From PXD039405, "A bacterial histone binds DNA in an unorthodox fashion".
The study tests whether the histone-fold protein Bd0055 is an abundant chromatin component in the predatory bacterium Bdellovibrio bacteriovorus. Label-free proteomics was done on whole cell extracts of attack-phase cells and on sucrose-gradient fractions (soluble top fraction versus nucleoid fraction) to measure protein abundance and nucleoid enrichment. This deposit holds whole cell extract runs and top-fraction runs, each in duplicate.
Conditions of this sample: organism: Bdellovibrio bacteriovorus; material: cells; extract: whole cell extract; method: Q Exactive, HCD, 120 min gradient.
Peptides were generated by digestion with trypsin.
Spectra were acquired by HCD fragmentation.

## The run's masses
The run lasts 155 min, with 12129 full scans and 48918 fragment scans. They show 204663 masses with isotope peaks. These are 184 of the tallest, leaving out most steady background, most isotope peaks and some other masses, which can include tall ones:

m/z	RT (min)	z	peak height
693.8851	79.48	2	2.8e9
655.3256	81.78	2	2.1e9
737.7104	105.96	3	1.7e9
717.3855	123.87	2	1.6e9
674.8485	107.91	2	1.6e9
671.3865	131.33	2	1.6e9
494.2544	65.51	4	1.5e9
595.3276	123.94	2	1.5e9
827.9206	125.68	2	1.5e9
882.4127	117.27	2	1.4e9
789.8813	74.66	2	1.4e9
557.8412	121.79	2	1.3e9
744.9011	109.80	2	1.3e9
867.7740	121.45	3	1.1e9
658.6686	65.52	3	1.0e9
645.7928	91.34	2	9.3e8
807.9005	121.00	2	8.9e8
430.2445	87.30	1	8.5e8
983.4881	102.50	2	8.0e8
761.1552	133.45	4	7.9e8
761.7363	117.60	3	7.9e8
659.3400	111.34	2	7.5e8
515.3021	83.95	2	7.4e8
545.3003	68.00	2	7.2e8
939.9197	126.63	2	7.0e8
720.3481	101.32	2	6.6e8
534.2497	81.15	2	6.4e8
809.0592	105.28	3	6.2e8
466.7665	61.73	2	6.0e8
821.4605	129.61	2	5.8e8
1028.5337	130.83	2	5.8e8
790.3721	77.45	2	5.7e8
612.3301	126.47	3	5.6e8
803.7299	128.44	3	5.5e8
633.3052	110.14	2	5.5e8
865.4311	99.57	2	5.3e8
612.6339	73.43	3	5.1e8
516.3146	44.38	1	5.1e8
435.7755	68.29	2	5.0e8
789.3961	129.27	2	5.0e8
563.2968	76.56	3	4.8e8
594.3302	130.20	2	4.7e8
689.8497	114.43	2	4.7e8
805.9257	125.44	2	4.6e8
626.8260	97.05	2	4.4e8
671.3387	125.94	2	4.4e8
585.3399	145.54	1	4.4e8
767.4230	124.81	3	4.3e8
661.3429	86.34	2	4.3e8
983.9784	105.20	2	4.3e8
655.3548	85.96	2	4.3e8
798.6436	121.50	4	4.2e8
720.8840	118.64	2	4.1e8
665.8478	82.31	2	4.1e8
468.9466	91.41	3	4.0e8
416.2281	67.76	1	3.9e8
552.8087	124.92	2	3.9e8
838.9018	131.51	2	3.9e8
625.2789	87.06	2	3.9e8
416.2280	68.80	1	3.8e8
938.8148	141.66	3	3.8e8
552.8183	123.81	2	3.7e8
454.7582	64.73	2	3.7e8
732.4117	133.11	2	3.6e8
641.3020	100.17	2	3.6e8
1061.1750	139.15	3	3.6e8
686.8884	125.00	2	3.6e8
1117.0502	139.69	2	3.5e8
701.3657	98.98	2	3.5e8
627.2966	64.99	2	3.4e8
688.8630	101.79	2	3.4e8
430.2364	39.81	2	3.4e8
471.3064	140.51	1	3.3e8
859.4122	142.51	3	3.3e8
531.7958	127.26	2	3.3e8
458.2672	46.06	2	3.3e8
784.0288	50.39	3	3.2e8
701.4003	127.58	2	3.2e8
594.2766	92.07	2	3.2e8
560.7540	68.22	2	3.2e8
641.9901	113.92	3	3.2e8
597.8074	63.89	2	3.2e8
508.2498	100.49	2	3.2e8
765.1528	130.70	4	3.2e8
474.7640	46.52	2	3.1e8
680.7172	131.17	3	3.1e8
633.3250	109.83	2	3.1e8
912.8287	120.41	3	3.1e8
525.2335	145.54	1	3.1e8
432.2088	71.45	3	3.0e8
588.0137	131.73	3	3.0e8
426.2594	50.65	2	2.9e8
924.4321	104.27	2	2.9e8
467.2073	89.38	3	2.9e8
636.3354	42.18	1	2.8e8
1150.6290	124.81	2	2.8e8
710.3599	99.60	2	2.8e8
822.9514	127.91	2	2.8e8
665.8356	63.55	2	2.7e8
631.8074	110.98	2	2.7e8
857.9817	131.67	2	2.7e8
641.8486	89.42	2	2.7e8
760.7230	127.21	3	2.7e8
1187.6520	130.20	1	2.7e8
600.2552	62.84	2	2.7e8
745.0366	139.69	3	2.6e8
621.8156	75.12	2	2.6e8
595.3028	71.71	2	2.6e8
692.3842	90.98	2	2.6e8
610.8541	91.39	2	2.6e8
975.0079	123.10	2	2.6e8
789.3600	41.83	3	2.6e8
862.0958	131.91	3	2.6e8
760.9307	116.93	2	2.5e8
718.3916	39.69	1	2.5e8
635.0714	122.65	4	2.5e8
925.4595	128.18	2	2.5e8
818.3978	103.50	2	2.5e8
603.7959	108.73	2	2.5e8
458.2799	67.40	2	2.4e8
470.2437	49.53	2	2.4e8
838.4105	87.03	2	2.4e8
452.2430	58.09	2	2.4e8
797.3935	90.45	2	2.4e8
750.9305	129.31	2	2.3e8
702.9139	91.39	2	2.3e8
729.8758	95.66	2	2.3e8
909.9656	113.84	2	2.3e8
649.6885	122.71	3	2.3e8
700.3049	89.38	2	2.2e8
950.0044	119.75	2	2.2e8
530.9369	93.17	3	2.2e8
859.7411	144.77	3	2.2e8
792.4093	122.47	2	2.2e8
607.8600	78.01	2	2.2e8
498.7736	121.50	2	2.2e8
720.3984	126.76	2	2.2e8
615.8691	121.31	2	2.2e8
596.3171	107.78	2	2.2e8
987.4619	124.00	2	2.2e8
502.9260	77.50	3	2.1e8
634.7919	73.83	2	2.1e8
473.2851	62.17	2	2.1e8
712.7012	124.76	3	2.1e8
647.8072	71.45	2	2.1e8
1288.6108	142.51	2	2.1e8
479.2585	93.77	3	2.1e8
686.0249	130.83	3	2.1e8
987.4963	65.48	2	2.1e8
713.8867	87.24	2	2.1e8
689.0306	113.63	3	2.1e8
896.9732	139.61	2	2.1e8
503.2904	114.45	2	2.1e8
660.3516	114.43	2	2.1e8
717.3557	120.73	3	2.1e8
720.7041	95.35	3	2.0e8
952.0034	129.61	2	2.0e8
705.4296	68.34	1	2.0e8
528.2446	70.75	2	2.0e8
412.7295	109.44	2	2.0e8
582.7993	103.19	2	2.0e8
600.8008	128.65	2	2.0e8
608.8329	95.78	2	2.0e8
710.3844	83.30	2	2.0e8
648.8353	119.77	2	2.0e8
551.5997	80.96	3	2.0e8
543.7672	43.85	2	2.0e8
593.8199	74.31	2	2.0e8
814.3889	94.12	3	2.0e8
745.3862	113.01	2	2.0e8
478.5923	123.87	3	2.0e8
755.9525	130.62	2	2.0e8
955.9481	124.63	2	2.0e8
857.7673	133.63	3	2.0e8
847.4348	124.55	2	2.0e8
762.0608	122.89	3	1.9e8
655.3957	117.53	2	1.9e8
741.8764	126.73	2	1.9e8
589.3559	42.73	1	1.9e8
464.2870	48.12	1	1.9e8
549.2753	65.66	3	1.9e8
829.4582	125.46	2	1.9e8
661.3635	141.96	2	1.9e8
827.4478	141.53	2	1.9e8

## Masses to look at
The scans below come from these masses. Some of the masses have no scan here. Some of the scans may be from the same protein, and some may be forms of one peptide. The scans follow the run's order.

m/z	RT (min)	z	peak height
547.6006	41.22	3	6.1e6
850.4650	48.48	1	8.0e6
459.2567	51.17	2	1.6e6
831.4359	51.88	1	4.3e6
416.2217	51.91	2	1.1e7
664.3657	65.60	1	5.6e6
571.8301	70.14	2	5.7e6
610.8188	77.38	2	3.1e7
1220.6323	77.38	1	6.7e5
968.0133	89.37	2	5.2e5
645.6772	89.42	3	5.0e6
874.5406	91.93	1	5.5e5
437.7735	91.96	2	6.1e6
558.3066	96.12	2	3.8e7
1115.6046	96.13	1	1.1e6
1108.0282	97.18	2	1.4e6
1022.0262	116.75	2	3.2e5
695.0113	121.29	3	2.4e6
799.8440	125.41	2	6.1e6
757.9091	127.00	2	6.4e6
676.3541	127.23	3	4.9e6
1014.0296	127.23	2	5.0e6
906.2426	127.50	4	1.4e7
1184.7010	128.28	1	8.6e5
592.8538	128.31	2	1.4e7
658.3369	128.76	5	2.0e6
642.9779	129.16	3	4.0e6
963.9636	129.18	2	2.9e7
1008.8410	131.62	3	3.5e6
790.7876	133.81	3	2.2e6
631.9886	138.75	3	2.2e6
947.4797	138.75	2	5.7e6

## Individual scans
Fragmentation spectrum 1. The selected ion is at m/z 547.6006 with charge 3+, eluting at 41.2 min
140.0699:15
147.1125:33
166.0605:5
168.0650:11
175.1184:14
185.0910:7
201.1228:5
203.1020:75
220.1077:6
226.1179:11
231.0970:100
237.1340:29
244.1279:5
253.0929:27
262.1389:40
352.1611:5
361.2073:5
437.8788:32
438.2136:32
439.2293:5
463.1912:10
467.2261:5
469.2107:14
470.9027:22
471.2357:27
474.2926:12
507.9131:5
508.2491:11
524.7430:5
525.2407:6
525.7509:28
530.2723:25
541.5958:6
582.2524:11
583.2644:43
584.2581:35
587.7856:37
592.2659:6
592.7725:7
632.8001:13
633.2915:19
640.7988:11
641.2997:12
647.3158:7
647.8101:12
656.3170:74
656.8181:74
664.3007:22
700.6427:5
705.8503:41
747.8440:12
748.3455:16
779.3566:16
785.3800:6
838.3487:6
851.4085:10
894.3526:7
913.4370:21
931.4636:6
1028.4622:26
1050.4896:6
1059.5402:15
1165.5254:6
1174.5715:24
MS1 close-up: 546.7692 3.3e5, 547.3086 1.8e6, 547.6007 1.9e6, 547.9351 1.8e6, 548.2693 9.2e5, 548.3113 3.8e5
Assigned peaks:
- 147.11: y1 +K
- 262.14: y2 +D
- 361.21: y3 +V
- 474.29: y4 +L
- 1059.54: y9
- 530.27: y9 2+
- 1174.57: y10 +D
- 587.79: y10 2+
- 656.32: y11 2+ +H
- 437.88: y11 3+
- 705.85: y12 2+ +V
- 470.90: y12 3+
- 231.10: b2 +TE
- 467.23: b4 +VH
- 582.25: b5 +D
- 584.26: b10 2+
- 640.80: b11 2+ +L
- 747.84: b13 2+ +VD
- 244.13: y2-H2O
- 647.32: y11-H2O 2+
- 647.81: y11-NH3 2+
- 203.10: a2
- 439.23: a4
- 541.60: p-H2O 3+
- 237.13: internal VH
- 253.09: internal HD
- 352.16: internal VHD
- 438.21: y11 3+ isotope
- 471.24: y12 3+ isotope
- 641.30: b11 2+ isotope
- 656.82: y11 2+ isotope
- 748.35: b13 2+ isotope
Rank 1: TEVHDQGERDLVDK [99%]
Protein: Methyl-accepting chemotaxis protein (trg, Q6MJZ4)

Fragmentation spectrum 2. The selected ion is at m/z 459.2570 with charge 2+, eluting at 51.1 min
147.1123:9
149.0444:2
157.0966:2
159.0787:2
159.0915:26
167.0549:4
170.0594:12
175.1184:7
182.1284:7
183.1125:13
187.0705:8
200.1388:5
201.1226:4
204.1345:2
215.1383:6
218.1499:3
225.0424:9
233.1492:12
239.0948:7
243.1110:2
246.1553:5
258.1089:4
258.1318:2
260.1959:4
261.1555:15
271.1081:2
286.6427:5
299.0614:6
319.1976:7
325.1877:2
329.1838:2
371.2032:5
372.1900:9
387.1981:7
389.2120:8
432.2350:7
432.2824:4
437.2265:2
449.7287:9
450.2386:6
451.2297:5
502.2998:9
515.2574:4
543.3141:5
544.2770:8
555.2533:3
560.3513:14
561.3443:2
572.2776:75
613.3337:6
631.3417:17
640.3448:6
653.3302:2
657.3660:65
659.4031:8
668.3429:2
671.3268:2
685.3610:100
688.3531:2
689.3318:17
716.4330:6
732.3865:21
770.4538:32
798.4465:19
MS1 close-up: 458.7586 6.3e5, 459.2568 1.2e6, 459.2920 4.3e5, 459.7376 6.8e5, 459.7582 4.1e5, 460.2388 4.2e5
Assigned peaks:
- 147.11: y1 +K
- 260.20: y2 +L
- 543.31: y5 +EPG
- 657.37: y6 +N
- 329.18: y6 2+
- 770.45: y7 +L
- 261.16: b2 +FL
Rank 1: FLNEPGLK [90%]
Protein: Methyl-accepting chemotaxis protein (trg, Q6MJZ4)

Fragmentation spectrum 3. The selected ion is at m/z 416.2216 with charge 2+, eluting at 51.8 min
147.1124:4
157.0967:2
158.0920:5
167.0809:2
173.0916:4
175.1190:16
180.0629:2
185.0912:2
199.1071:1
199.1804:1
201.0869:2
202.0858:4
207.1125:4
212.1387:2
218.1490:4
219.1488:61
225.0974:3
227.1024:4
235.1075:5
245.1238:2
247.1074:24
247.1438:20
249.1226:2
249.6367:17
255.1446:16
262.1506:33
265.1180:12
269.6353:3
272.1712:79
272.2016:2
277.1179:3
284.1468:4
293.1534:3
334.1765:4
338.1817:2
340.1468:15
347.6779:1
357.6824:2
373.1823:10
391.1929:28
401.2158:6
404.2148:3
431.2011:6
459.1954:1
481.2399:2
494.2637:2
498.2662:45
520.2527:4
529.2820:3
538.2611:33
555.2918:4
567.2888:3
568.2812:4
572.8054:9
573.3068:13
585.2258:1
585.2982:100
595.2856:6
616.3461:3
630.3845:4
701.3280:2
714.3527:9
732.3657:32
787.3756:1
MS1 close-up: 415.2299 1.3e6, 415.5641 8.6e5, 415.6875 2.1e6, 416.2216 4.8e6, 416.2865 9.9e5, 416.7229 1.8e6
Assigned peaks:
- 175.12: y1 +R
- 272.17: y2 +P
- 401.22: y3 +E
- 498.27: y4 +P
- 249.64: y4 2+
- 585.30: y5 +S
- 293.15: y5 2+
- 732.37: y6 +F
- 247.14: b2 +VF
- 334.18: b3 +S
- 158.09: y1-NH3
- 255.14: y2-NH3
- 481.24: y4-NH3
- 567.29: y5-H2O
- 284.15: y5-H2O 2+
- 714.35: y6-H2O
- 357.68: y6-H2O 2+
- 219.15: a2
- 157.10: internal SP-CO
- 167.08: internal SP-H2O
- 185.09: internal SP
- 199.11: internal PE-CO
- 207.11: internal FS-CO
- 227.10: internal PE
- 235.11: internal FS
Rank 1: VFSPEPR [99%]
Protein: Methyl-accepting chemotaxis protein (trg, Q6MJZ4)

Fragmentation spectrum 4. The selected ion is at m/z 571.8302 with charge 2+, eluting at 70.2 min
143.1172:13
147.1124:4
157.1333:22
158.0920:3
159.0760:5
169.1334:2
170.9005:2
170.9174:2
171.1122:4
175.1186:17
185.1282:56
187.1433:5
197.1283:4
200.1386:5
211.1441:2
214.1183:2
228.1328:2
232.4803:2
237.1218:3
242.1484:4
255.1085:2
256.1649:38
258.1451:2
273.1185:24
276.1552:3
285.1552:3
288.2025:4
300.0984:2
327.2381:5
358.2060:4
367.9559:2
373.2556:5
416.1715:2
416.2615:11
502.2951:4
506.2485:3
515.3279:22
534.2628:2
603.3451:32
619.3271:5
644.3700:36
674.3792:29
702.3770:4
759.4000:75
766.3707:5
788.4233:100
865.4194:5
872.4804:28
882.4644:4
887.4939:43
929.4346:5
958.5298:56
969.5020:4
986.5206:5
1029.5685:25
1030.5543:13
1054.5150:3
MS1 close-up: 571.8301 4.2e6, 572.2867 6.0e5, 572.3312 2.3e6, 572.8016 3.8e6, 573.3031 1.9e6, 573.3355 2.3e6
Assigned peaks:
- 175.12: y1 +R
- 373.26: y3 +VV
- 502.30: y4 +E
- 603.35: y5 +T
- 674.38: y6 +A
- 788.42: y7 +N
- 887.49: y8 +V
- 958.53: y9 +A
- 1029.57: y10 +A
- 185.13: b2 +IA
- 256.16: b3 +A
- 158.09: y1-NH3
- 157.13: a2
- 143.12: internal AV-CO
- 171.11: internal AV
- 214.12: internal VN
- 242.15: internal AAV
- 285.16: internal AVN
Rank 1: IAAVNATEVVR [99%]
Protein: Heat-shock protein HSP33 homologue (Bd1255, Q6MNJ8)
Probable co-eluting peptide: TGNLDEVQIR, 2+, precursor 572.80. Ions: b2 159.08, b3 273.12, y2 288.20, y3 416.26, y4 515.33, y5 644.37, y6 759.40, y7 872.48, y8 986.52

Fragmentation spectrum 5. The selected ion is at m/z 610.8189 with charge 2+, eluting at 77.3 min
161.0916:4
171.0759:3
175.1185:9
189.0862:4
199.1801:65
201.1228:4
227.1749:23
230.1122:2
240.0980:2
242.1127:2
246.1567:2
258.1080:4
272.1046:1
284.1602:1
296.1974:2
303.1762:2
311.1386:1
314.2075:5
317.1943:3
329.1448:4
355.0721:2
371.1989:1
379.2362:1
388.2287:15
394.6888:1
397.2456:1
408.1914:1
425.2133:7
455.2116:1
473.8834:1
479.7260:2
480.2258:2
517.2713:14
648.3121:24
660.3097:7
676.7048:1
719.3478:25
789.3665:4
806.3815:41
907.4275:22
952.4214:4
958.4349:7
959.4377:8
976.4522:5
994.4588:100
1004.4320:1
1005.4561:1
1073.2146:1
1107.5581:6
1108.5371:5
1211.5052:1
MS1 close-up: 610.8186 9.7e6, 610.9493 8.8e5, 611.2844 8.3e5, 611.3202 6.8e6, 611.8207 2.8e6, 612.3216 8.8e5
Assigned peaks:
- 175.12: y1 +R
- 246.16: y2 +A
- 317.19: y3 +A
- 388.23: y4 +A
- 517.27: y5 +E
- 648.31: y6 +M
- 719.35: y7 +A
- 806.38: y8 +S
- 907.43: y9 +T
- 994.46: y10 +S
- 227.17: b2 +LL
- 314.21: b3 +S
- 371.20: y4-NH3
- 394.69: y8-H2O 2+
- 976.45: y10-H2O
- 296.20: b3-H2O
- 397.25: b4-H2O
- 199.18: a2
- 161.09: internal ST-CO
- 171.08: internal ST-H2O
- 189.09: internal ST
- 201.12: internal LS
Rank 1: LLSTSAMEAAAR [99%]
Protein: Methyl-accepting chemotaxis protein (trg, Q6MJZ4)

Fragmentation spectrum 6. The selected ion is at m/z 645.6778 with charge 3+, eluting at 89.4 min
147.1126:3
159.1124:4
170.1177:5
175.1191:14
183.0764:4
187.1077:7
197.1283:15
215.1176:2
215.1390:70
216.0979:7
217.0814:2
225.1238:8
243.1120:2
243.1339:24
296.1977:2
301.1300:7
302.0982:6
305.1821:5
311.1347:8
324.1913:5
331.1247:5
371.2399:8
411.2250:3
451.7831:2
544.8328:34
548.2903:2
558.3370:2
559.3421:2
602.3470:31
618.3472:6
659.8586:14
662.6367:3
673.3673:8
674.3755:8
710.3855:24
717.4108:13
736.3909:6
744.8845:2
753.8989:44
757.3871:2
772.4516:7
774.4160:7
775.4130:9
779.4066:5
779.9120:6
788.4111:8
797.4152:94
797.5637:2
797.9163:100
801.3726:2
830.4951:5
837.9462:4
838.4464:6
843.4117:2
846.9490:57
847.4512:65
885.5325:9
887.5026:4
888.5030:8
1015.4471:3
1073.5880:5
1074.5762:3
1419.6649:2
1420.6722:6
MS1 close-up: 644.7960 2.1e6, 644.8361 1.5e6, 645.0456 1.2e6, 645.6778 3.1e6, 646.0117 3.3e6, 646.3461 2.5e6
Assigned peaks:
- 175.12: y1 +R
- 371.24: y3 +PV
- 451.78: y7 2+
- 544.83: y9 2+ +SV
- 602.35: y10 2+ +D
- 659.86: y11 2+ +D
- 710.39: y12 2+ +T
- 753.90: y13 2+ +S
- 797.42: y14 2+ +S
- 846.95: y15 2+ +V
- 243.13: b2 +EI
- 772.45: y6-NH3
- 885.53: y7-NH3
- 788.41: y14-H2O 2+
- 837.95: y15-H2O 2+
- 225.12: b2-H2O
- 324.19: b3-H2O
- 411.23: b4-H2O
- 215.14: a2
- 159.11: internal VS-CO
- 187.11: internal VS
- 197.13: internal PV
- 217.08: internal TD
- 797.92: y14 2+ isotope
- 838.45: y15-H2O 2+ isotope
- 847.45: y15 2+ isotope
Rank 1: EIVSSTDDSVIVYRPVR [99%]
Protein: Methyl-accepting chemotaxis protein (trg, Q6MJZ4)

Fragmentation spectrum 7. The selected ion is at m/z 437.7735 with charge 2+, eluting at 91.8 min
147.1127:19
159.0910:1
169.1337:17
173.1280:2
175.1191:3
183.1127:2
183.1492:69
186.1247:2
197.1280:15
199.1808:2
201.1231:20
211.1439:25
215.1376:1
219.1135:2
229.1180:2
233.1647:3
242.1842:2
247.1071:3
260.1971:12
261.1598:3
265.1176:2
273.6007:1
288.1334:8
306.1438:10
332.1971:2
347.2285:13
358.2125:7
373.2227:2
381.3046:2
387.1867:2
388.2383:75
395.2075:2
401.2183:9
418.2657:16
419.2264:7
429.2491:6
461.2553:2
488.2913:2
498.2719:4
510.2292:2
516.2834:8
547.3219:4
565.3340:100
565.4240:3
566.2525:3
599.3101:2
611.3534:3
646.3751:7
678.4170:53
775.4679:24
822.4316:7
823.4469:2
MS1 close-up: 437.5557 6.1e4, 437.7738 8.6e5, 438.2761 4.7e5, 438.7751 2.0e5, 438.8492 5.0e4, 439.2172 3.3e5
Assigned peaks:
- 147.11: y1 +K
- 260.20: y2 +I
- 347.23: y3 +S
- 418.27: y4 +A
- 565.33: y5 +F
- 678.42: y6 +I
- 775.47: y7 +P
- 388.24: y7 2+
- 197.13: b2 +VP
- 242.18: y2-H2O
- 201.12: y4-NH3 2+
- 547.32: y5-H2O
- 169.13: a2
- 183.15: internal PI-CO
- 211.14: internal PI
- 219.11: internal FA
- 233.16: internal IF-CO
- 261.16: internal IF
- 288.13: internal FAS-H2O
- 306.14: internal FAS
- 332.20: internal IFA
- 358.21: internal PIF
- 419.23: internal IFAS
- 429.25: internal PIFA
- 516.28: internal PIFAS
Rank 1: VPIFASIK [99%]
Protein: Methyl-accepting chemotaxis protein (trg, Q6MJZ4)

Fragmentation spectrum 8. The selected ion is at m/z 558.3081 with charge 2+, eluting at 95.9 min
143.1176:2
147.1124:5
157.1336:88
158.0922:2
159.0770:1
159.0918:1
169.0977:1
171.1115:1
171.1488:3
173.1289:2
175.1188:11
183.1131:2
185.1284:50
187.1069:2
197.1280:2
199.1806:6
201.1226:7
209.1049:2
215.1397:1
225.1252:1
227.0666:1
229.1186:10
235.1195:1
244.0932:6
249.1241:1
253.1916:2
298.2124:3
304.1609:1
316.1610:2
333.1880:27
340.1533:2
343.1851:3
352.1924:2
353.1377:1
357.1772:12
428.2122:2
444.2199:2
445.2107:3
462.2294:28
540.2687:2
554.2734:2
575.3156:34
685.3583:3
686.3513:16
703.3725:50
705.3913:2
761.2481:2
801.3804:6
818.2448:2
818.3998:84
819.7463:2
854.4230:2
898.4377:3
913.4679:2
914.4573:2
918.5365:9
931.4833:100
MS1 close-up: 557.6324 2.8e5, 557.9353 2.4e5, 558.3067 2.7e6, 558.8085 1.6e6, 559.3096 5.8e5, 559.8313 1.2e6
Assigned peaks:
- 175.12: y1 +R
- 333.19: y3 +GT
- 462.23: y4 +E
- 575.32: y5 +L
- 703.37: y6 +Q
- 352.19: y6 2+
- 818.40: y7 +D
- 931.48: y8 +L
- 185.13: b2 +AI
- 298.21: b3 +L
- 158.09: y1-NH3
- 316.16: y3-NH3
- 444.22: y4-H2O
- 685.36: y6-H2O
- 686.35: y6-NH3
- 343.19: y6-H2O 2+
- 801.38: y7-NH3
- 913.47: y8-H2O
- 914.46: y8-NH3
- 157.13: a2
- 159.08: internal GT
- 201.12: internal LD-CO
- 229.12: internal LD
- 244.09: internal DQ
- 357.18: internal LDQ
- 428.21: internal QLEG
Rank 1: AILDQLEGTR [99%]
Protein: Methyl-accepting chemotaxis protein (trg, Q6MJZ4)

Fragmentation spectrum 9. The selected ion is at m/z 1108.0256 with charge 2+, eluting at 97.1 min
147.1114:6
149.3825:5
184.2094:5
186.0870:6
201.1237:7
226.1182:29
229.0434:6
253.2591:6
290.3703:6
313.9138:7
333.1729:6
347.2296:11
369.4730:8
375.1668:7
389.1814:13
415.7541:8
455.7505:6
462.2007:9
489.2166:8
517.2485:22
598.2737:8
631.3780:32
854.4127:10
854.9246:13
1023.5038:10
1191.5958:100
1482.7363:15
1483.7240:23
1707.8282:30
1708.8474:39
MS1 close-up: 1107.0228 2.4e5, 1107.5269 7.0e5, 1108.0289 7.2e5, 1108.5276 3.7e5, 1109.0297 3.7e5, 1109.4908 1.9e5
Assigned peaks:
- 147.11: y1 +K
- 347.23: y3 +SL
- 631.38: y6 +NGL
- 1023.50: y9 +NYD
- 1191.60: y11 +PA
- 1482.74: y13 +YQ
- 1707.83: y15 +PQ
- 854.41: y15 2+
- 375.17: b4-H2O
- 489.22: b5-H2O
- 186.09: internal AN
- 201.12: internal LS
- 226.12: internal PQ
- 389.18: internal PQY
Rank 1: GYTANPQYQPANYDNGLSLK selected as M+1 [85%]
Protein: Heat-shock protein HSP33 homologue (Bd1255, Q6MNJ8)

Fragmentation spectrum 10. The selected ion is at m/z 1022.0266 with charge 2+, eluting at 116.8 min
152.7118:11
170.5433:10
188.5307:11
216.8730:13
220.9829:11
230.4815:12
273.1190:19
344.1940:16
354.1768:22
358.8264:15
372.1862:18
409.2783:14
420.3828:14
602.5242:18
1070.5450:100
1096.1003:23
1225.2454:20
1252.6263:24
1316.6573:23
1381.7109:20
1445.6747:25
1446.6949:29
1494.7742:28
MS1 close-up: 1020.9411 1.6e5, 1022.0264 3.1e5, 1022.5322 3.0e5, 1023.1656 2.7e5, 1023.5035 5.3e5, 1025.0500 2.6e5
Assigned peaks:
- 1316.66: y12
- 1445.67: y13 +E
- 273.12: b4
- 372.19: b5 +V
- 1070.55: b11
- 1494.77: y14-CH4SO
- 354.18: b5-H2O
- 344.19: a5
Rank 1: SAGGVLIEVM(ox)PGVDEAVVER [90%]
Protein: Heat-shock protein HSP33 homologue (Bd1255, Q6MNJ8)

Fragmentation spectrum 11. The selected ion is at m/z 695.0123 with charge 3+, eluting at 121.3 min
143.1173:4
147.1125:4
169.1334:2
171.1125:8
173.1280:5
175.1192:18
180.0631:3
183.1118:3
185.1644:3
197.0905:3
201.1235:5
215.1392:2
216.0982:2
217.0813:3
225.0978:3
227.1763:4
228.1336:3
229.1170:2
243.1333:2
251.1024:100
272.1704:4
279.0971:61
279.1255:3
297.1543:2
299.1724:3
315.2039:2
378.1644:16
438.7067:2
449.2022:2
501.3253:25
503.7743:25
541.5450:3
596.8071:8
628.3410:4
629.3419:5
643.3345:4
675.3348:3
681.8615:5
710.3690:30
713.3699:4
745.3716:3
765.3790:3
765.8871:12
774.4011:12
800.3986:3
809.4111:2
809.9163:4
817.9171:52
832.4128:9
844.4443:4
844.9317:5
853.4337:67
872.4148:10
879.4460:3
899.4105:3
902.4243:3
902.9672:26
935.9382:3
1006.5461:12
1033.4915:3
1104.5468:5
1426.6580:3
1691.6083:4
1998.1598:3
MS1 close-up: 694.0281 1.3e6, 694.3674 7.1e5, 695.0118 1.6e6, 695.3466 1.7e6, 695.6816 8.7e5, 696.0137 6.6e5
Assigned peaks:
- 175.12: y1 +R
- 501.33: y4 +IGR
- 1006.55: y8
- 503.77: y8 2+
- 596.81: y10 2+ +AD
- 681.86: y12 2+ +GL
- 710.37: y13 2+ +G
- 774.40: y14 2+ +Q
- 817.92: y15 2+ +S
- 853.43: y16 2+ +A
- 902.97: y17 2+ +V
- 279.10: b2 +DY
- 378.16: b3 +V
- 449.20: b4 +A
- 713.37: y6-NH3
- 1104.55: y9-NH3
- 765.89: y14-NH3 2+
- 251.10: a2
- 143.12: internal VA-CO
- 171.11: internal VA
- 201.12: internal DI-CO
- 216.10: internal SQ
- 228.13: internal IN
- 229.12: internal DI
- 299.17: internal GGLA
Rank 1: DYVASQGGLADYINDIGRR [99%]
Protein: Methyl-accepting chemotaxis protein (trg, Q6MJZ4)

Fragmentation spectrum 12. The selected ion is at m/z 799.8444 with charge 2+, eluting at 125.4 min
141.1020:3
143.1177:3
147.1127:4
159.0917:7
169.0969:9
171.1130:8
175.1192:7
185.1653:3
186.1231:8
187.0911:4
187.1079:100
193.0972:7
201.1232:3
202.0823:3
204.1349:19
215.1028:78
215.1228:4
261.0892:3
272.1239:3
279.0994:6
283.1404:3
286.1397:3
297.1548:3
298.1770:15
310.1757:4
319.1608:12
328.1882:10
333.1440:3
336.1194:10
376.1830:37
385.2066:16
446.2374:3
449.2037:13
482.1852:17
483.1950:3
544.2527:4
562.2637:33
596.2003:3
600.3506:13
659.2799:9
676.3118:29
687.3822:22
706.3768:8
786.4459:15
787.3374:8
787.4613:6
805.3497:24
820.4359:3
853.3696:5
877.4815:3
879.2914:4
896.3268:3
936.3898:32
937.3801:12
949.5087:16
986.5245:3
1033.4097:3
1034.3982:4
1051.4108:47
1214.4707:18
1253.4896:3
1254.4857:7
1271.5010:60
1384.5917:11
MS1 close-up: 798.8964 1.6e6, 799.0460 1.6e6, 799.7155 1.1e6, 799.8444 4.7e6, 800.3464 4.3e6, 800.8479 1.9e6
Assigned peaks:
- 147.11: y1 +K
- 204.13: y2 +G
- 319.16: y3 +D
- 376.18: y4 +G
- 562.26: y5 +W
- 676.31: y6 +N
- 805.35: y7 +E
- 936.39: y8 +M
- 1051.41: y9 +D
- 1214.47: y10 +Y
- 1271.50: y11 +G
- 1384.59: y12 +L
- 215.10: b2 +DV
- 328.19: b3 +L
- 385.21: b4 +G
- 186.12: y2-H2O
- 544.25: y5-H2O
- 659.28: y6-NH3
- 787.34: y7-H2O
- 1033.41: y9-H2O
- 1034.40: y9-NH3
- 1253.49: y11-H2O
- 1254.49: y11-NH3
- 310.18: b3-H2O
- 187.11: a2
- 143.12: internal LG-CO
- 171.11: internal LG
- 261.09: internal ME
- 279.10: internal YD
- 336.12: internal GYD
- 449.20: internal LGYD
- 159.09: imm. W
Rank 1: DVLGYDMENWGDGK [99%]
Protein: Methyl-accepting chemotaxis protein (trg, Q6MJZ4)
Probable co-eluting peptide: SPDYNYLPGPDDIYVSPSQIR, 3+, precursor 799.39. Ions: y1 175.12, y5 600.35, y6 687.38, y7 786.45, b7 853.37, y8 949.51

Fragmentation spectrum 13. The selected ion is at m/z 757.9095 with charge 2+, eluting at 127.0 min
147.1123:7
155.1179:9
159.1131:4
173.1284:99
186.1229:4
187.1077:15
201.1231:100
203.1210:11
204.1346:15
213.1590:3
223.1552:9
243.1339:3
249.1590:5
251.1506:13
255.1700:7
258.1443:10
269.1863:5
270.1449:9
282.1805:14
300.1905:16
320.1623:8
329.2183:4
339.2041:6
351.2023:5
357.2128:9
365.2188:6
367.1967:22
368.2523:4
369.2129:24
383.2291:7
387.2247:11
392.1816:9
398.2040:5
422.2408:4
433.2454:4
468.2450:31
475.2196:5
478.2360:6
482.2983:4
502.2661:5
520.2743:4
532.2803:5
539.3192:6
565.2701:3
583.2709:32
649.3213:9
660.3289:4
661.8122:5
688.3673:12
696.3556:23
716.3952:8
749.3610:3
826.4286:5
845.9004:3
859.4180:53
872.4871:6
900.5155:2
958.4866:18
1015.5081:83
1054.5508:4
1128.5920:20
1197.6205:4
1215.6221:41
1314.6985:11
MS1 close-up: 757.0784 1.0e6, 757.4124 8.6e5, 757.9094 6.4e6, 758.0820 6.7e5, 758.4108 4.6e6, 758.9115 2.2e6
Assigned peaks:
- 147.11: y1 +K
- 204.13: y2 +G
- 367.20: y3 +Y
- 468.25: y4 +T
- 583.27: y5 +D
- 696.36: y6 +L
- 859.42: y7 +Y
- 958.49: y8 +V
- 1015.51: y9 +G
- 1128.59: y10 +L
- 1215.62: y11 +S
- 1314.70: y12 +V
- 201.12: b2 +SL
- 300.19: b3 +V
- 387.22: b4 +S
- 186.12: y2-H2O
- 187.11: y2-NH3
- 1197.62: y11-H2O
- 282.18: b3-H2O
- 369.21: b4-H2O
- 482.30: b5-H2O
- 539.32: b6-H2O
- 173.13: a2
- 213.16: internal LV
- 258.14: internal SLG
- 320.16: internal GVY
- 357.21: internal VSLG
- 392.18: internal YLD
- 433.25: internal LGVY
Rank 1: SLVSLGVYLDTYGK [99%]
Protein: Heat-shock protein HSP33 homologue (Bd1255, Q6MNJ8)

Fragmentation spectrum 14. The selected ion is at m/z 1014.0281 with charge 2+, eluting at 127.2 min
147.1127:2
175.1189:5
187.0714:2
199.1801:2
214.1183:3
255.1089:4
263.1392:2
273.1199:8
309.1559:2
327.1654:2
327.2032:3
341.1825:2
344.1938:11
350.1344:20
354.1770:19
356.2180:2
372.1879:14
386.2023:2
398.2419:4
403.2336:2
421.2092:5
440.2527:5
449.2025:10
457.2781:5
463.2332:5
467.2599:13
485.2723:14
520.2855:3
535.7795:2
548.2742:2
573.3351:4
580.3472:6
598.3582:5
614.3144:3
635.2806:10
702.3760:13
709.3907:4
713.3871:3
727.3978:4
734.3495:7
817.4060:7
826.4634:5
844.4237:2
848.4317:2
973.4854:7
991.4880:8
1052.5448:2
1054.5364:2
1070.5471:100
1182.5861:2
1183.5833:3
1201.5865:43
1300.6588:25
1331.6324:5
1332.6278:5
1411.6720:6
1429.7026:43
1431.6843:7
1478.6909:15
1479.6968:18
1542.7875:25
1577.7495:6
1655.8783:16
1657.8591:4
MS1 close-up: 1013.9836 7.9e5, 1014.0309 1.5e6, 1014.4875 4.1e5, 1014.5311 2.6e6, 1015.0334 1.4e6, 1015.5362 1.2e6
Relative to scan 10, this peptide measures about 16.00 Da lighter. Recurring here: that scan's b4 and b5. Moved by the same mass: that scan's y12 to 1300.66, y13 to 1429.70.
Assigned peaks:
- 175.12: y1 +R
- 403.23: y3 +VE
- 573.34: y5 +AV
- 702.38: y6 +E
- 817.41: y7 +D
- 973.49: y9 +GV
- 1070.55: y10 +P
- 535.78: y10 2+
- 1201.59: y11 +M
- 1300.66: y12 +V
- 1429.70: y13 +E
- 1542.79: y14 +I
- 1655.88: y15 +L
- 273.12: b4
- 372.19: b5 +V
- 485.27: b6 +L
- 598.36: b7 +I
- 727.40: b8 +E
- 826.46: b9 +V
- 386.20: y3-NH3
- 1052.54: y10-H2O
- 1183.58: y11-H2O
- 255.11: b4-H2O
- 354.18: b5-H2O
- 467.26: b6-H2O
- 580.35: b7-H2O
- 709.39: b8-H2O
- 344.19: a5
- 457.28: a6
- 214.12: internal GGV
- 327.20: internal GGVL
- 356.22: internal LIE
Rank 1: SAGGVLIEVMPGVDEAVVER [99%]
Protein: Heat-shock protein HSP33 homologue (Bd1255, Q6MNJ8)

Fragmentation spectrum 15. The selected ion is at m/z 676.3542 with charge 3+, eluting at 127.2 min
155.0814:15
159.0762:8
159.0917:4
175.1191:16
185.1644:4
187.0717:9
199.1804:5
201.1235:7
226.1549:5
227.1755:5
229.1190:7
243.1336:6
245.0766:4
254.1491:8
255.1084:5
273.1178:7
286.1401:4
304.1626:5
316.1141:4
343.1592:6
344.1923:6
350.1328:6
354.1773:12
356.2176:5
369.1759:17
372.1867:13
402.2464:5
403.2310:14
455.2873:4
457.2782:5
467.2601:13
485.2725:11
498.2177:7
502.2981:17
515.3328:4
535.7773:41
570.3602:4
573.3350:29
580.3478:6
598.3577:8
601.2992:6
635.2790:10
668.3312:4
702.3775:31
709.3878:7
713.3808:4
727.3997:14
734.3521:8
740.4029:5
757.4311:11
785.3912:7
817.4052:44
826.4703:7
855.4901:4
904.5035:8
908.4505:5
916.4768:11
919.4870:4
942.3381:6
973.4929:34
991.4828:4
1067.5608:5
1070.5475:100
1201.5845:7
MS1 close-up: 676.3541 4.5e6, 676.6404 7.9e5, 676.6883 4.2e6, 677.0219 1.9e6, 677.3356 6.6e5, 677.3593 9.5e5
The same neutral mass as scan 14, at another charge and at about the same time. The peaks in common include scan 14's y3, y5, y6, y7, y9, y10, y10 2+ and y11.
Assigned peaks:
- 175.12: y1 +R
- 304.16: y2 +E
- 403.23: y3 +V
- 502.30: y4 +V
- 573.34: y5 +A
- 702.38: y6 +E
- 817.41: y7 +D
- 916.48: y8 +V
- 973.49: y9 +G
- 1070.55: y10 +P
- 535.78: y10 2+
- 1201.58: y11 +M
- 601.30: y11 2+
- 159.08: b2 +SA
- 273.12: b4 +GG
- 372.19: b5 +V
- 485.27: b6 +L
- 598.36: b7 +I
- 727.40: b8 +E
- 826.47: b9 +V
- 255.11: b4-H2O
- 354.18: b5-H2O
- 467.26: b6-H2O
- 580.35: b7-H2O
- 709.39: b8-H2O
- 344.19: a5
- 457.28: a6
- 570.36: a7
- 155.08: internal PG
- 199.18: internal LI-CO
- 201.12: internal EV-CO
- 227.18: internal LI
- 229.12: internal EV
- 243.13: internal IE
- 245.08: internal DE
- 254.15: internal PGV
- 316.11: internal DEA
- 356.22: internal LIE
- 369.18: internal PGVD
- 455.29: internal VLIE
- 498.22: internal PGVDE
Rank 1: SAGGVLIEVMPGVDEAVVER [99%]
Protein: Heat-shock protein HSP33 homologue (Bd1255, Q6MNJ8)

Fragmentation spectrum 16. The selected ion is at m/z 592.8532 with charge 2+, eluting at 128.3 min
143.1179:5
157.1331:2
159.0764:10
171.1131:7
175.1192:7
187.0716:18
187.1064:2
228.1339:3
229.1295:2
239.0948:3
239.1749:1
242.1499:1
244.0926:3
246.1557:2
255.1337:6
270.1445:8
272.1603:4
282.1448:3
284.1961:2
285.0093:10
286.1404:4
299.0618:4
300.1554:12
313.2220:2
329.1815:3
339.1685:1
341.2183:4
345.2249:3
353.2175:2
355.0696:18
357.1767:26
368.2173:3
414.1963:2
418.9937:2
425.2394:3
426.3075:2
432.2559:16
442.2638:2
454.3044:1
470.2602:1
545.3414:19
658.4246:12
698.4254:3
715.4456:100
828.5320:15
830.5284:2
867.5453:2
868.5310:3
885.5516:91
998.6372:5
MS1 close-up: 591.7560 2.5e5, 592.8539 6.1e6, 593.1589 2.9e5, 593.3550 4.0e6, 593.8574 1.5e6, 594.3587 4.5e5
Assigned peaks:
- 175.12: y1 +R
- 246.16: y2 +A
- 345.22: y3 +V
- 432.26: y4 +S
- 545.34: y5 +L
- 658.42: y6 +L
- 715.45: y7 +G
- 828.53: y8 +I
- 885.55: y9 +G
- 998.64: y10 +I
- 187.07: b2 +DA
- 300.16: b3 +I
- 357.18: b4 +G
- 470.26: b5 +I
- 229.13: y2-NH3
- 698.43: y7-NH3
- 867.55: y9-H2O
- 868.53: y9-NH3
- 282.14: b3-H2O
- 339.17: b4-H2O
- 159.08: a2
- 272.16: a3
- 329.18: a4
- 442.26: a5
- 143.12: internal IG-CO
- 171.11: internal IG
- 187.11: internal SV
- 228.13: internal GIG
- 242.15: internal AIG
- 284.20: internal IGI
- 341.22: internal IGIG
Rank 1: DAIGIGLLSVAR [99%]
Protein: Heat-shock protein HSP33 homologue (Bd1255, Q6MNJ8)

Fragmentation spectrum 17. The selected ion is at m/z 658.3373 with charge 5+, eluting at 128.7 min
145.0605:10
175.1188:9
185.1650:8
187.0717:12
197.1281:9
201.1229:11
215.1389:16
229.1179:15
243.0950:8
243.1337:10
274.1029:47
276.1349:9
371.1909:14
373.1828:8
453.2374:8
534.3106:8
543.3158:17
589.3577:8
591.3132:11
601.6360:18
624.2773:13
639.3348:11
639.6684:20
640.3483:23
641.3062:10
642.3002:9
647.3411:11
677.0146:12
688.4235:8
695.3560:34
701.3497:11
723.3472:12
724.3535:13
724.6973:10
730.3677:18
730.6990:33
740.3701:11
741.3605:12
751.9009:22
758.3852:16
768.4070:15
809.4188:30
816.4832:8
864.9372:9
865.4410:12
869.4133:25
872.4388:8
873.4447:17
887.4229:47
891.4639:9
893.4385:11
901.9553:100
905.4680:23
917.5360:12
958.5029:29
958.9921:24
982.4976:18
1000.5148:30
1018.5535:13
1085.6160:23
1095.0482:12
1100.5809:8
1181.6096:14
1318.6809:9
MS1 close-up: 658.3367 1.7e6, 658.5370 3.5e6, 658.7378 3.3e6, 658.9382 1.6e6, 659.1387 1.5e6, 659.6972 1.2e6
Assigned peaks:
- 175.12: y1 +R
- 640.35: y5
- 768.41: y6 +Q
- 905.47: y7 +H
- 453.24: y7 2+
- 1018.55: y8 +L
- 1181.61: y9 +Y
- 591.31: y9 2+
- 1318.68: y10 +H
- 695.36: y11 2+ +A
- 751.90: y12 2+ +I
- 809.42: y13 2+ +D
- 873.44: y14 2+ +Q
- 901.96: y15 2+ +G
- 601.64: y15 3+
- 958.50: y16 2+ +I
- 639.33: y16 3+
- 701.35: y18 3+ +GE
- 1095.05: y19 2+ +S
- 730.37: y19 3+
- 373.18: b3 +QPF
- 758.39: b7
- 887.42: b8 +E
- 1000.51: b9 +L
- 864.94: y14-NH3 2+
- 893.44: y15-NH3 2+
- 641.31: b6-H2O
- 642.30: b6-NH3
- 740.37: b7-H2O
- 741.36: b7-NH3
- 869.41: b8-H2O
- 982.50: b9-H2O
- 145.06: internal SG
- 187.07: internal GE
- 201.12: internal TV
- 215.14: internal EL-CO
- 229.12: internal VE
- 243.13: internal EL
- 274.10: internal SGE
- 276.13: internal FQ
- 639.67: y16 3+ isotope
- 730.70: y19 3+ isotope
- 865.44: y14-NH3 2+ isotope
Rank 1: QPFQGTVELVSGEIGQDIAHYLHQSHQIR [99%]
Protein: Heat-shock protein HSP33 homologue (Bd1255, Q6MNJ8)

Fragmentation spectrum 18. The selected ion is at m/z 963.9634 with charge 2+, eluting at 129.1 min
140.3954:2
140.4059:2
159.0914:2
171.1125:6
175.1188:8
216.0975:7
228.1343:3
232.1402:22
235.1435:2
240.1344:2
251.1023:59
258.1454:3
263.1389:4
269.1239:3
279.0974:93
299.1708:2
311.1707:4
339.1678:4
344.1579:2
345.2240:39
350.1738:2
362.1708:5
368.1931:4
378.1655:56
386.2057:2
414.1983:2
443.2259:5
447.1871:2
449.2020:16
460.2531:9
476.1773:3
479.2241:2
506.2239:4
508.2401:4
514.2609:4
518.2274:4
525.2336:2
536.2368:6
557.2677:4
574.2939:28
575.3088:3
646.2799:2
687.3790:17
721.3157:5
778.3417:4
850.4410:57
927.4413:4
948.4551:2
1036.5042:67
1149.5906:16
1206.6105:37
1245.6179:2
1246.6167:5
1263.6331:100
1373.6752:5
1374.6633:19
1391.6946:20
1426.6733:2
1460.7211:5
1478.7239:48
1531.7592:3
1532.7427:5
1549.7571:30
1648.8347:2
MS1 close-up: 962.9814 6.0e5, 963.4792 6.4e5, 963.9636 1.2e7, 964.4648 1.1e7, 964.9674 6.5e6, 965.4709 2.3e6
Against scan 11, this peptide measures about 156.10 Da lighter. Recurring here: that scan's b2, b3, b4 and y1. Shifted by that mass: that scan's y4 to 345.22 (y3 here), y8 to 850.44 (y7 here).
Assigned peaks:
- 175.12: y1 +R
- 232.14: y2 +G
- 345.22: y3 +I
- 460.25: y4 +D
- 574.29: y5 +N
- 687.38: y6 +I
- 850.44: y7 +Y
- 1036.50: y9 +AD
- 1149.59: y10 +L
- 1206.61: y11 +G
- 1263.63: y12 +G
- 1391.69: y13 +Q
- 1478.72: y14 +S
- 1549.76: y15 +A
- 1648.83: y16 +V
- 279.10: b2 +DY
- 378.17: b3 +V
- 449.20: b4 +A
- 536.24: b5 +S
- 721.32: b7 +QG
- 778.34: b8 +G
- 443.23: y4-NH3
- 557.27: y5-NH3
- 1245.62: y12-H2O
- 1246.62: y12-NH3
- 1373.68: y13-H2O
- 1374.66: y13-NH3
- 1460.72: y14-H2O
- 1531.76: y15-H2O
- 1532.74: y15-NH3
- 518.23: b5-H2O
- 646.28: b6-H2O
- 251.10: a2
- 350.17: a3
- 508.24: a5
- 171.11: internal VA
- 216.10: internal SQ
- 228.13: internal IN
- 235.14: internal YV-CO
- 240.13: internal VAS-H2O
- 258.15: internal VAS
- 263.14: internal YV
- 299.17: internal GGLA
- 344.16: internal ASQG
- 386.21: internal VASQ
- 506.22: internal DYIN
Rank 1: DYVASQGGLADYINDIGR [99%]
Protein: Methyl-accepting chemotaxis protein (trg, Q6MJZ4)

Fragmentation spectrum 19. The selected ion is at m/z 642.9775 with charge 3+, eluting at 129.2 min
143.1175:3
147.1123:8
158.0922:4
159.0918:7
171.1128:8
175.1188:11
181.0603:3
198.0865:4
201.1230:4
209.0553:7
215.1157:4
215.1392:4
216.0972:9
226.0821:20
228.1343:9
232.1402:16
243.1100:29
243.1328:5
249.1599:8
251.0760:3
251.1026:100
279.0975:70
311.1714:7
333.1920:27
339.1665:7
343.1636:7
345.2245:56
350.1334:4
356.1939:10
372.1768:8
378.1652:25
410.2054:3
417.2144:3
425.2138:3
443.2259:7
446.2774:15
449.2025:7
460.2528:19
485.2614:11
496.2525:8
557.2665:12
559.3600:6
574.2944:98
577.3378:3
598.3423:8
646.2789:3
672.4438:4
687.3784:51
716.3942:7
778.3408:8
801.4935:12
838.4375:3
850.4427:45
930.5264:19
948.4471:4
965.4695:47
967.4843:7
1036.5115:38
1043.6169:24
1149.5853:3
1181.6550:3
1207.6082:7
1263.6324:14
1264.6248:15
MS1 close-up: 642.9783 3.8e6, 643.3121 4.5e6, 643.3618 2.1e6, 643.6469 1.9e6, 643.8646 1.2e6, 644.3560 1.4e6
The same neutral mass as scan 18, at another charge and at about the same time. Shared peaks include scan 18's y3, y4, y5, y6, y7, y9, y10 and y12.
Assigned peaks:
- 175.12: y1 +R
- 232.14: y2 +G
- 345.22: y3 +I
- 460.25: y4 +D
- 574.29: y5 +N
- 687.38: y6 +I
- 850.44: y7 +Y
- 965.47: y8 +D
- 1036.51: y9 +A
- 1149.59: y10 +L
- 1263.63: y12 +GG
- 279.10: b2 +DY
- 378.17: b3 +V
- 449.20: b4 +A
- 778.34: b8
- 158.09: y1-NH3
- 215.12: y2-NH3
- 443.23: y4-NH3
- 557.27: y5-NH3
- 417.21: y7-NH3 2+
- 948.45: y8-NH3
- 646.28: b6-H2O
- 251.10: a2
- 143.12: internal VA-CO
- 171.11: internal VA
- 198.09: internal SQ-H2O
- 216.10: internal SQ
- 228.13: internal IN
- 243.11: internal QGG
- 343.16: internal IND
- 350.13: internal ADY
- 356.19: internal QGGL
- 1264.62: y12 isotope
Rank 1: DYVASQGGLADYINDIGR [99%]
Protein: Methyl-accepting chemotaxis protein (trg, Q6MJZ4)

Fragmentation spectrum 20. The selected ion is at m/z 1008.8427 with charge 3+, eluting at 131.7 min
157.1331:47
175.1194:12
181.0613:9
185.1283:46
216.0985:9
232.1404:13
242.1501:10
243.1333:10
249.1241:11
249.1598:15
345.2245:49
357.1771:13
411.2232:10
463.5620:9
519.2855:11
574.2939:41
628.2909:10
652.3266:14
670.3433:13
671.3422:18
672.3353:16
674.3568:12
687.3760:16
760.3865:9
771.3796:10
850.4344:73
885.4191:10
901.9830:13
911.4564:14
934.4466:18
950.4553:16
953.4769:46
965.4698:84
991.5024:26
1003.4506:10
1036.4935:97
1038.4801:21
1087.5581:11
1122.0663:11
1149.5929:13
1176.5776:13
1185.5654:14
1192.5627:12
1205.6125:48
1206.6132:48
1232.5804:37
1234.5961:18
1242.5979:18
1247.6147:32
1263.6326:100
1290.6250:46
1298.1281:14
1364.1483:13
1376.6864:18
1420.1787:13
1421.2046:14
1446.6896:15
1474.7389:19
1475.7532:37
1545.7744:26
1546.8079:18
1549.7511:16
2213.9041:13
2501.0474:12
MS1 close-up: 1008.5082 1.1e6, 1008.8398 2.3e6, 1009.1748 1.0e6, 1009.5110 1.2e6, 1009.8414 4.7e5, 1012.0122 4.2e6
Assigned peaks:
- 175.12: y1 +R
- 232.14: y2 +G
- 345.22: y3 +I
- 574.29: y5 +ND
- 687.38: y6 +I
- 850.43: y7 +Y
- 965.47: y8 +D
- 1036.49: y9 +A
- 1149.59: y10 +L
- 1206.61: y11 +G
- 1263.63: y12 +G
- 1549.75: y15 +ASQ
- 1185.57: y22 2+
- 1420.18: y26 2+
- 185.13: b2 +AI
- 1474.74: b13
- 1545.77: b14 +A
- 1087.56: b21 2+
- 670.34: y6-NH3
- 1176.58: y22-H2O 2+
- 157.13: a2
- 216.10: internal SQ
- 242.15: internal QL
- 243.13: internal LE
- 357.18: internal LDQ
- 671.34: y6-NH3 isotope
- 1475.75: b13 isotope
Rank 1: AILDQLEGTRDYVASQGGLADYINDIGR selected as M+1 [95%]
Protein: Methyl-accepting chemotaxis protein (trg, Q6MJZ4)

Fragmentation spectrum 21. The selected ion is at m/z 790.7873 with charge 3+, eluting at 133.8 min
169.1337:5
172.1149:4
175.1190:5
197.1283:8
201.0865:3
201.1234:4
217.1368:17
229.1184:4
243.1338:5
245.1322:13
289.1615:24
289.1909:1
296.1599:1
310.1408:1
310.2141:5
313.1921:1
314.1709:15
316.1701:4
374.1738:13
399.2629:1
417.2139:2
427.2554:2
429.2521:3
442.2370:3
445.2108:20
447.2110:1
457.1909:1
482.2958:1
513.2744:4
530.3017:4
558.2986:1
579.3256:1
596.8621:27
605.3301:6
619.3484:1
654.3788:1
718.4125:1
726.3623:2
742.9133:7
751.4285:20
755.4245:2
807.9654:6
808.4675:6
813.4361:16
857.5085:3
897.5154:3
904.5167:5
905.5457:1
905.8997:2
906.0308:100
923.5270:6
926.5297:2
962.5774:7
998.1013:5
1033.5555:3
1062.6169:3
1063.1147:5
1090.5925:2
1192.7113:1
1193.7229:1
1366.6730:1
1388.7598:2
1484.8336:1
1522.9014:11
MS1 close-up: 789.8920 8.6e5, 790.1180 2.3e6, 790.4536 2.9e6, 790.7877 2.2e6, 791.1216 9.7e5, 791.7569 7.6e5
Assigned peaks: none made
Rank 1: unidentified

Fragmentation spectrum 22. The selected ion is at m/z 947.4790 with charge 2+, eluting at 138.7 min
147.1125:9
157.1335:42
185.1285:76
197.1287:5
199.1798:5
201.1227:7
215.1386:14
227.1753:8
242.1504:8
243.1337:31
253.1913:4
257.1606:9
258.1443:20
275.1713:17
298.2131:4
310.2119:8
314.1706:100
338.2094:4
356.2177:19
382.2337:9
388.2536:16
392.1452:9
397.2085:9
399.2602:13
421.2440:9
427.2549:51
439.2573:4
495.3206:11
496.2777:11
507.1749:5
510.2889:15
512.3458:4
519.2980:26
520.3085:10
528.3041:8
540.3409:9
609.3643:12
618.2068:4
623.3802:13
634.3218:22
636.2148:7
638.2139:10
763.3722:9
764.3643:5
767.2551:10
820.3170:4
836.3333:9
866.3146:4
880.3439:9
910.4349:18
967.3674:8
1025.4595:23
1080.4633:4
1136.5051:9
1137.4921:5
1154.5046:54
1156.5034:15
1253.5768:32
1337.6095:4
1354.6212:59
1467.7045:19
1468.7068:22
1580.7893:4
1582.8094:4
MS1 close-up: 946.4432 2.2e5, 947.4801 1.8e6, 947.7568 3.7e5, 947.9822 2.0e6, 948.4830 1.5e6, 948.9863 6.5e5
Assigned peaks:
- 147.11: y1 +K
- 275.17: y2 +Q
- 388.25: y3 +I
- 519.30: y4 +M
- 634.32: y5 +D
- 763.37: y6 +E
- 910.43: y7 +F
- 1025.46: y8 +D
- 1154.50: y9 +E
- 1253.58: y10 +V
- 1354.62: y11 +T
- 1467.70: y12 +L
- 1580.79: y13 +L
- 185.13: b2 +AL
- 314.17: b3 +E
- 427.25: b4 +L
- 540.34: b5 +L
- 257.16: y2-H2O
- 258.14: y2-NH3
- 1136.51: y9-H2O
- 1137.49: y9-NH3
- 1337.61: y11-NH3
- 623.38: b6-H2O
- 157.13: a2
- 399.26: a4
- 512.35: a5
- 197.13: internal LT-H2O
- 199.18: internal LL-CO
- 201.12: internal TV
- 215.14: internal LT
- 227.18: internal LL
- 242.15: internal IQ
- 243.13: internal LE
- 338.21: internal LEL-H2O
- 356.22: internal LEL
- 392.15: internal EDF
- 507.17: internal DFED
- 1468.71: y12 isotope
Rank 1: ALELLTVEDFEDMIQK [99%]
Protein: Heat-shock protein HSP33 homologue (Bd1255, Q6MNJ8)

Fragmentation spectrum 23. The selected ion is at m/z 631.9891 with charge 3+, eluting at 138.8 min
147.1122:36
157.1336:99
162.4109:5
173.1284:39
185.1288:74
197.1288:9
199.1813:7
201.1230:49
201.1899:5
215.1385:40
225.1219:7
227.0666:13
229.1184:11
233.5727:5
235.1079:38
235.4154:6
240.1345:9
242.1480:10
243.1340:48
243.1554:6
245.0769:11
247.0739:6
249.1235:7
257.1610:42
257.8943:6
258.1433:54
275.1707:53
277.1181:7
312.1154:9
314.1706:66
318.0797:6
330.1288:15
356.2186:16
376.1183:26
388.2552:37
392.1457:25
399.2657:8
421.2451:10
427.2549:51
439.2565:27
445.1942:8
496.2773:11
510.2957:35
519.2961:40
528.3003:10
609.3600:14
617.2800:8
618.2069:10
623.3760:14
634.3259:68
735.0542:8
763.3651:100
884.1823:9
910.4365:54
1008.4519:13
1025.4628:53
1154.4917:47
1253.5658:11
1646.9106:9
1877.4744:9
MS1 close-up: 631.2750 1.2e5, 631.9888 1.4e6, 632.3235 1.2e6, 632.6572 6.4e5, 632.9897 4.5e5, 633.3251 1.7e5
Same neutral mass as scan 22, at another charge and at about the same time. Shared peaks include scan 22's y3, y4, y5, y6, y7, y8, y9 and y10.
Assigned peaks:
- 147.11: y1 +K
- 275.17: y2 +Q
- 388.26: y3 +I
- 519.30: y4 +M
- 634.33: y5 +D
- 763.37: y6 +E
- 910.44: y7 +F
- 1025.46: y8 +D
- 1154.49: y9 +E
- 1253.57: y10 +V
- 185.13: b2 +AL
- 314.17: b3 +E
- 427.25: b4 +L
- 257.16: y2-H2O
- 258.14: y2-NH3
- 623.38: b6-H2O
- 157.13: a2
- 173.13: internal TV-CO
- 197.13: internal LT-H2O
- 201.12: internal TV
- 215.14: internal LT
- 225.12: internal LE-H2O
- 227.07: internal ED-H2O
- 229.12: internal VE
- 242.15: internal IQ
- 243.13: internal LE
- 245.08: internal ED
- 247.07: internal DM
- 249.12: internal FE-CO
- 277.12: internal FE
- 356.22: internal LEL
- 376.12: internal EDM
- 392.15: internal EDF
- 445.19: internal TVED
Rank 1: ALELLTVEDFEDMIQK [99%]
Protein: Heat-shock protein HSP33 homologue (Bd1255, Q6MNJ8)

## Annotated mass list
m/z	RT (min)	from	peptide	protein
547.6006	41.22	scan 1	TEVHDQGERDLVDK	trg
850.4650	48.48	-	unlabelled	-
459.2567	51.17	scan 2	FLNEPGLK	trg
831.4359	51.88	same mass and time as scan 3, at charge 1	VFSPEPR	trg
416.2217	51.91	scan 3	VFSPEPR	trg
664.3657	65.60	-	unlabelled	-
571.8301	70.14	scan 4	IAAVNATEVVR	Heat-shock protein HSP33 homologue (Q6MNJ8)
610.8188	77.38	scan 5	LLSTSAMEAAAR	trg
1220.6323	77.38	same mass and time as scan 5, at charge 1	LLSTSAMEAAAR	trg
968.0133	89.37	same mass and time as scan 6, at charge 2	EIVSSTDDSVIVYRPVR	trg
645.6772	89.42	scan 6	EIVSSTDDSVIVYRPVR	trg
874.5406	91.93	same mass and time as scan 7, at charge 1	VPIFASIK	trg
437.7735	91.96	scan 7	VPIFASIK	trg
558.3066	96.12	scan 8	AILDQLEGTR	trg
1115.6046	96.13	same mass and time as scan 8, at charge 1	AILDQLEGTR	trg
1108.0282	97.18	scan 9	GYTANPQYQPANYDNGLSLK selected as M+1	Heat-shock protein HSP33 homologue (Q6MNJ8)
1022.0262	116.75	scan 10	SAGGVLIEVM(ox)PGVDEAVVER	Heat-shock protein HSP33 homologue (Q6MNJ8)
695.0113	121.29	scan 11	DYVASQGGLADYINDIGRR	trg
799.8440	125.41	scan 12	DVLGYDMENWGDGK	trg
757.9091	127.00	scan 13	SLVSLGVYLDTYGK	Heat-shock protein HSP33 homologue (Q6MNJ8)
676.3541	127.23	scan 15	SAGGVLIEVMPGVDEAVVER	Heat-shock protein HSP33 homologue (Q6MNJ8)
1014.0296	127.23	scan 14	SAGGVLIEVMPGVDEAVVER	Heat-shock protein HSP33 homologue (Q6MNJ8)
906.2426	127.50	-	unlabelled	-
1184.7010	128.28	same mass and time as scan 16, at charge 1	DAIGIGLLSVAR	Heat-shock protein HSP33 homologue (Q6MNJ8)
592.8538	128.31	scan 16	DAIGIGLLSVAR	Heat-shock protein HSP33 homologue (Q6MNJ8)
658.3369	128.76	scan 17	QPFQGTVELVSGEIGQDIAHYLHQSHQIR	Heat-shock protein HSP33 homologue (Q6MNJ8)
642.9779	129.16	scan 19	DYVASQGGLADYINDIGR	trg
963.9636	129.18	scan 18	DYVASQGGLADYINDIGR	trg
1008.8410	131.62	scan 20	AILDQLEGTRDYVASQGGLADYINDIGR selected as M+1	trg
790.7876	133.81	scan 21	unlabelled	-
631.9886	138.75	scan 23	ALELLTVEDFEDMIQK	Heat-shock protein HSP33 homologue (Q6MNJ8)
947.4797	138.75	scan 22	ALELLTVEDFEDMIQK	Heat-shock protein HSP33 homologue (Q6MNJ8)

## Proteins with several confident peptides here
- Scans 1, 2, 3, 5, 6, 7, 8, 11, 12, 18, 19 and 20: 11 peptides of Methyl-accepting chemotaxis protein (trg, Q6MJZ4). These scans cover residues 30-43, 46-74, 92-99, 114-120, 137-161, 185-198 and 314-325 of its 512 residues.
- Scans 4, 9, 10, 13, 14, 15, 16, 17, 22 and 23: 7 peptides of Heat-shock protein HSP33 homologue (Bd1255, Q6MNJ8). These scans cover residues 18-28, 89-120, 127-169, 172-191 and 249-264 of its 299 residues.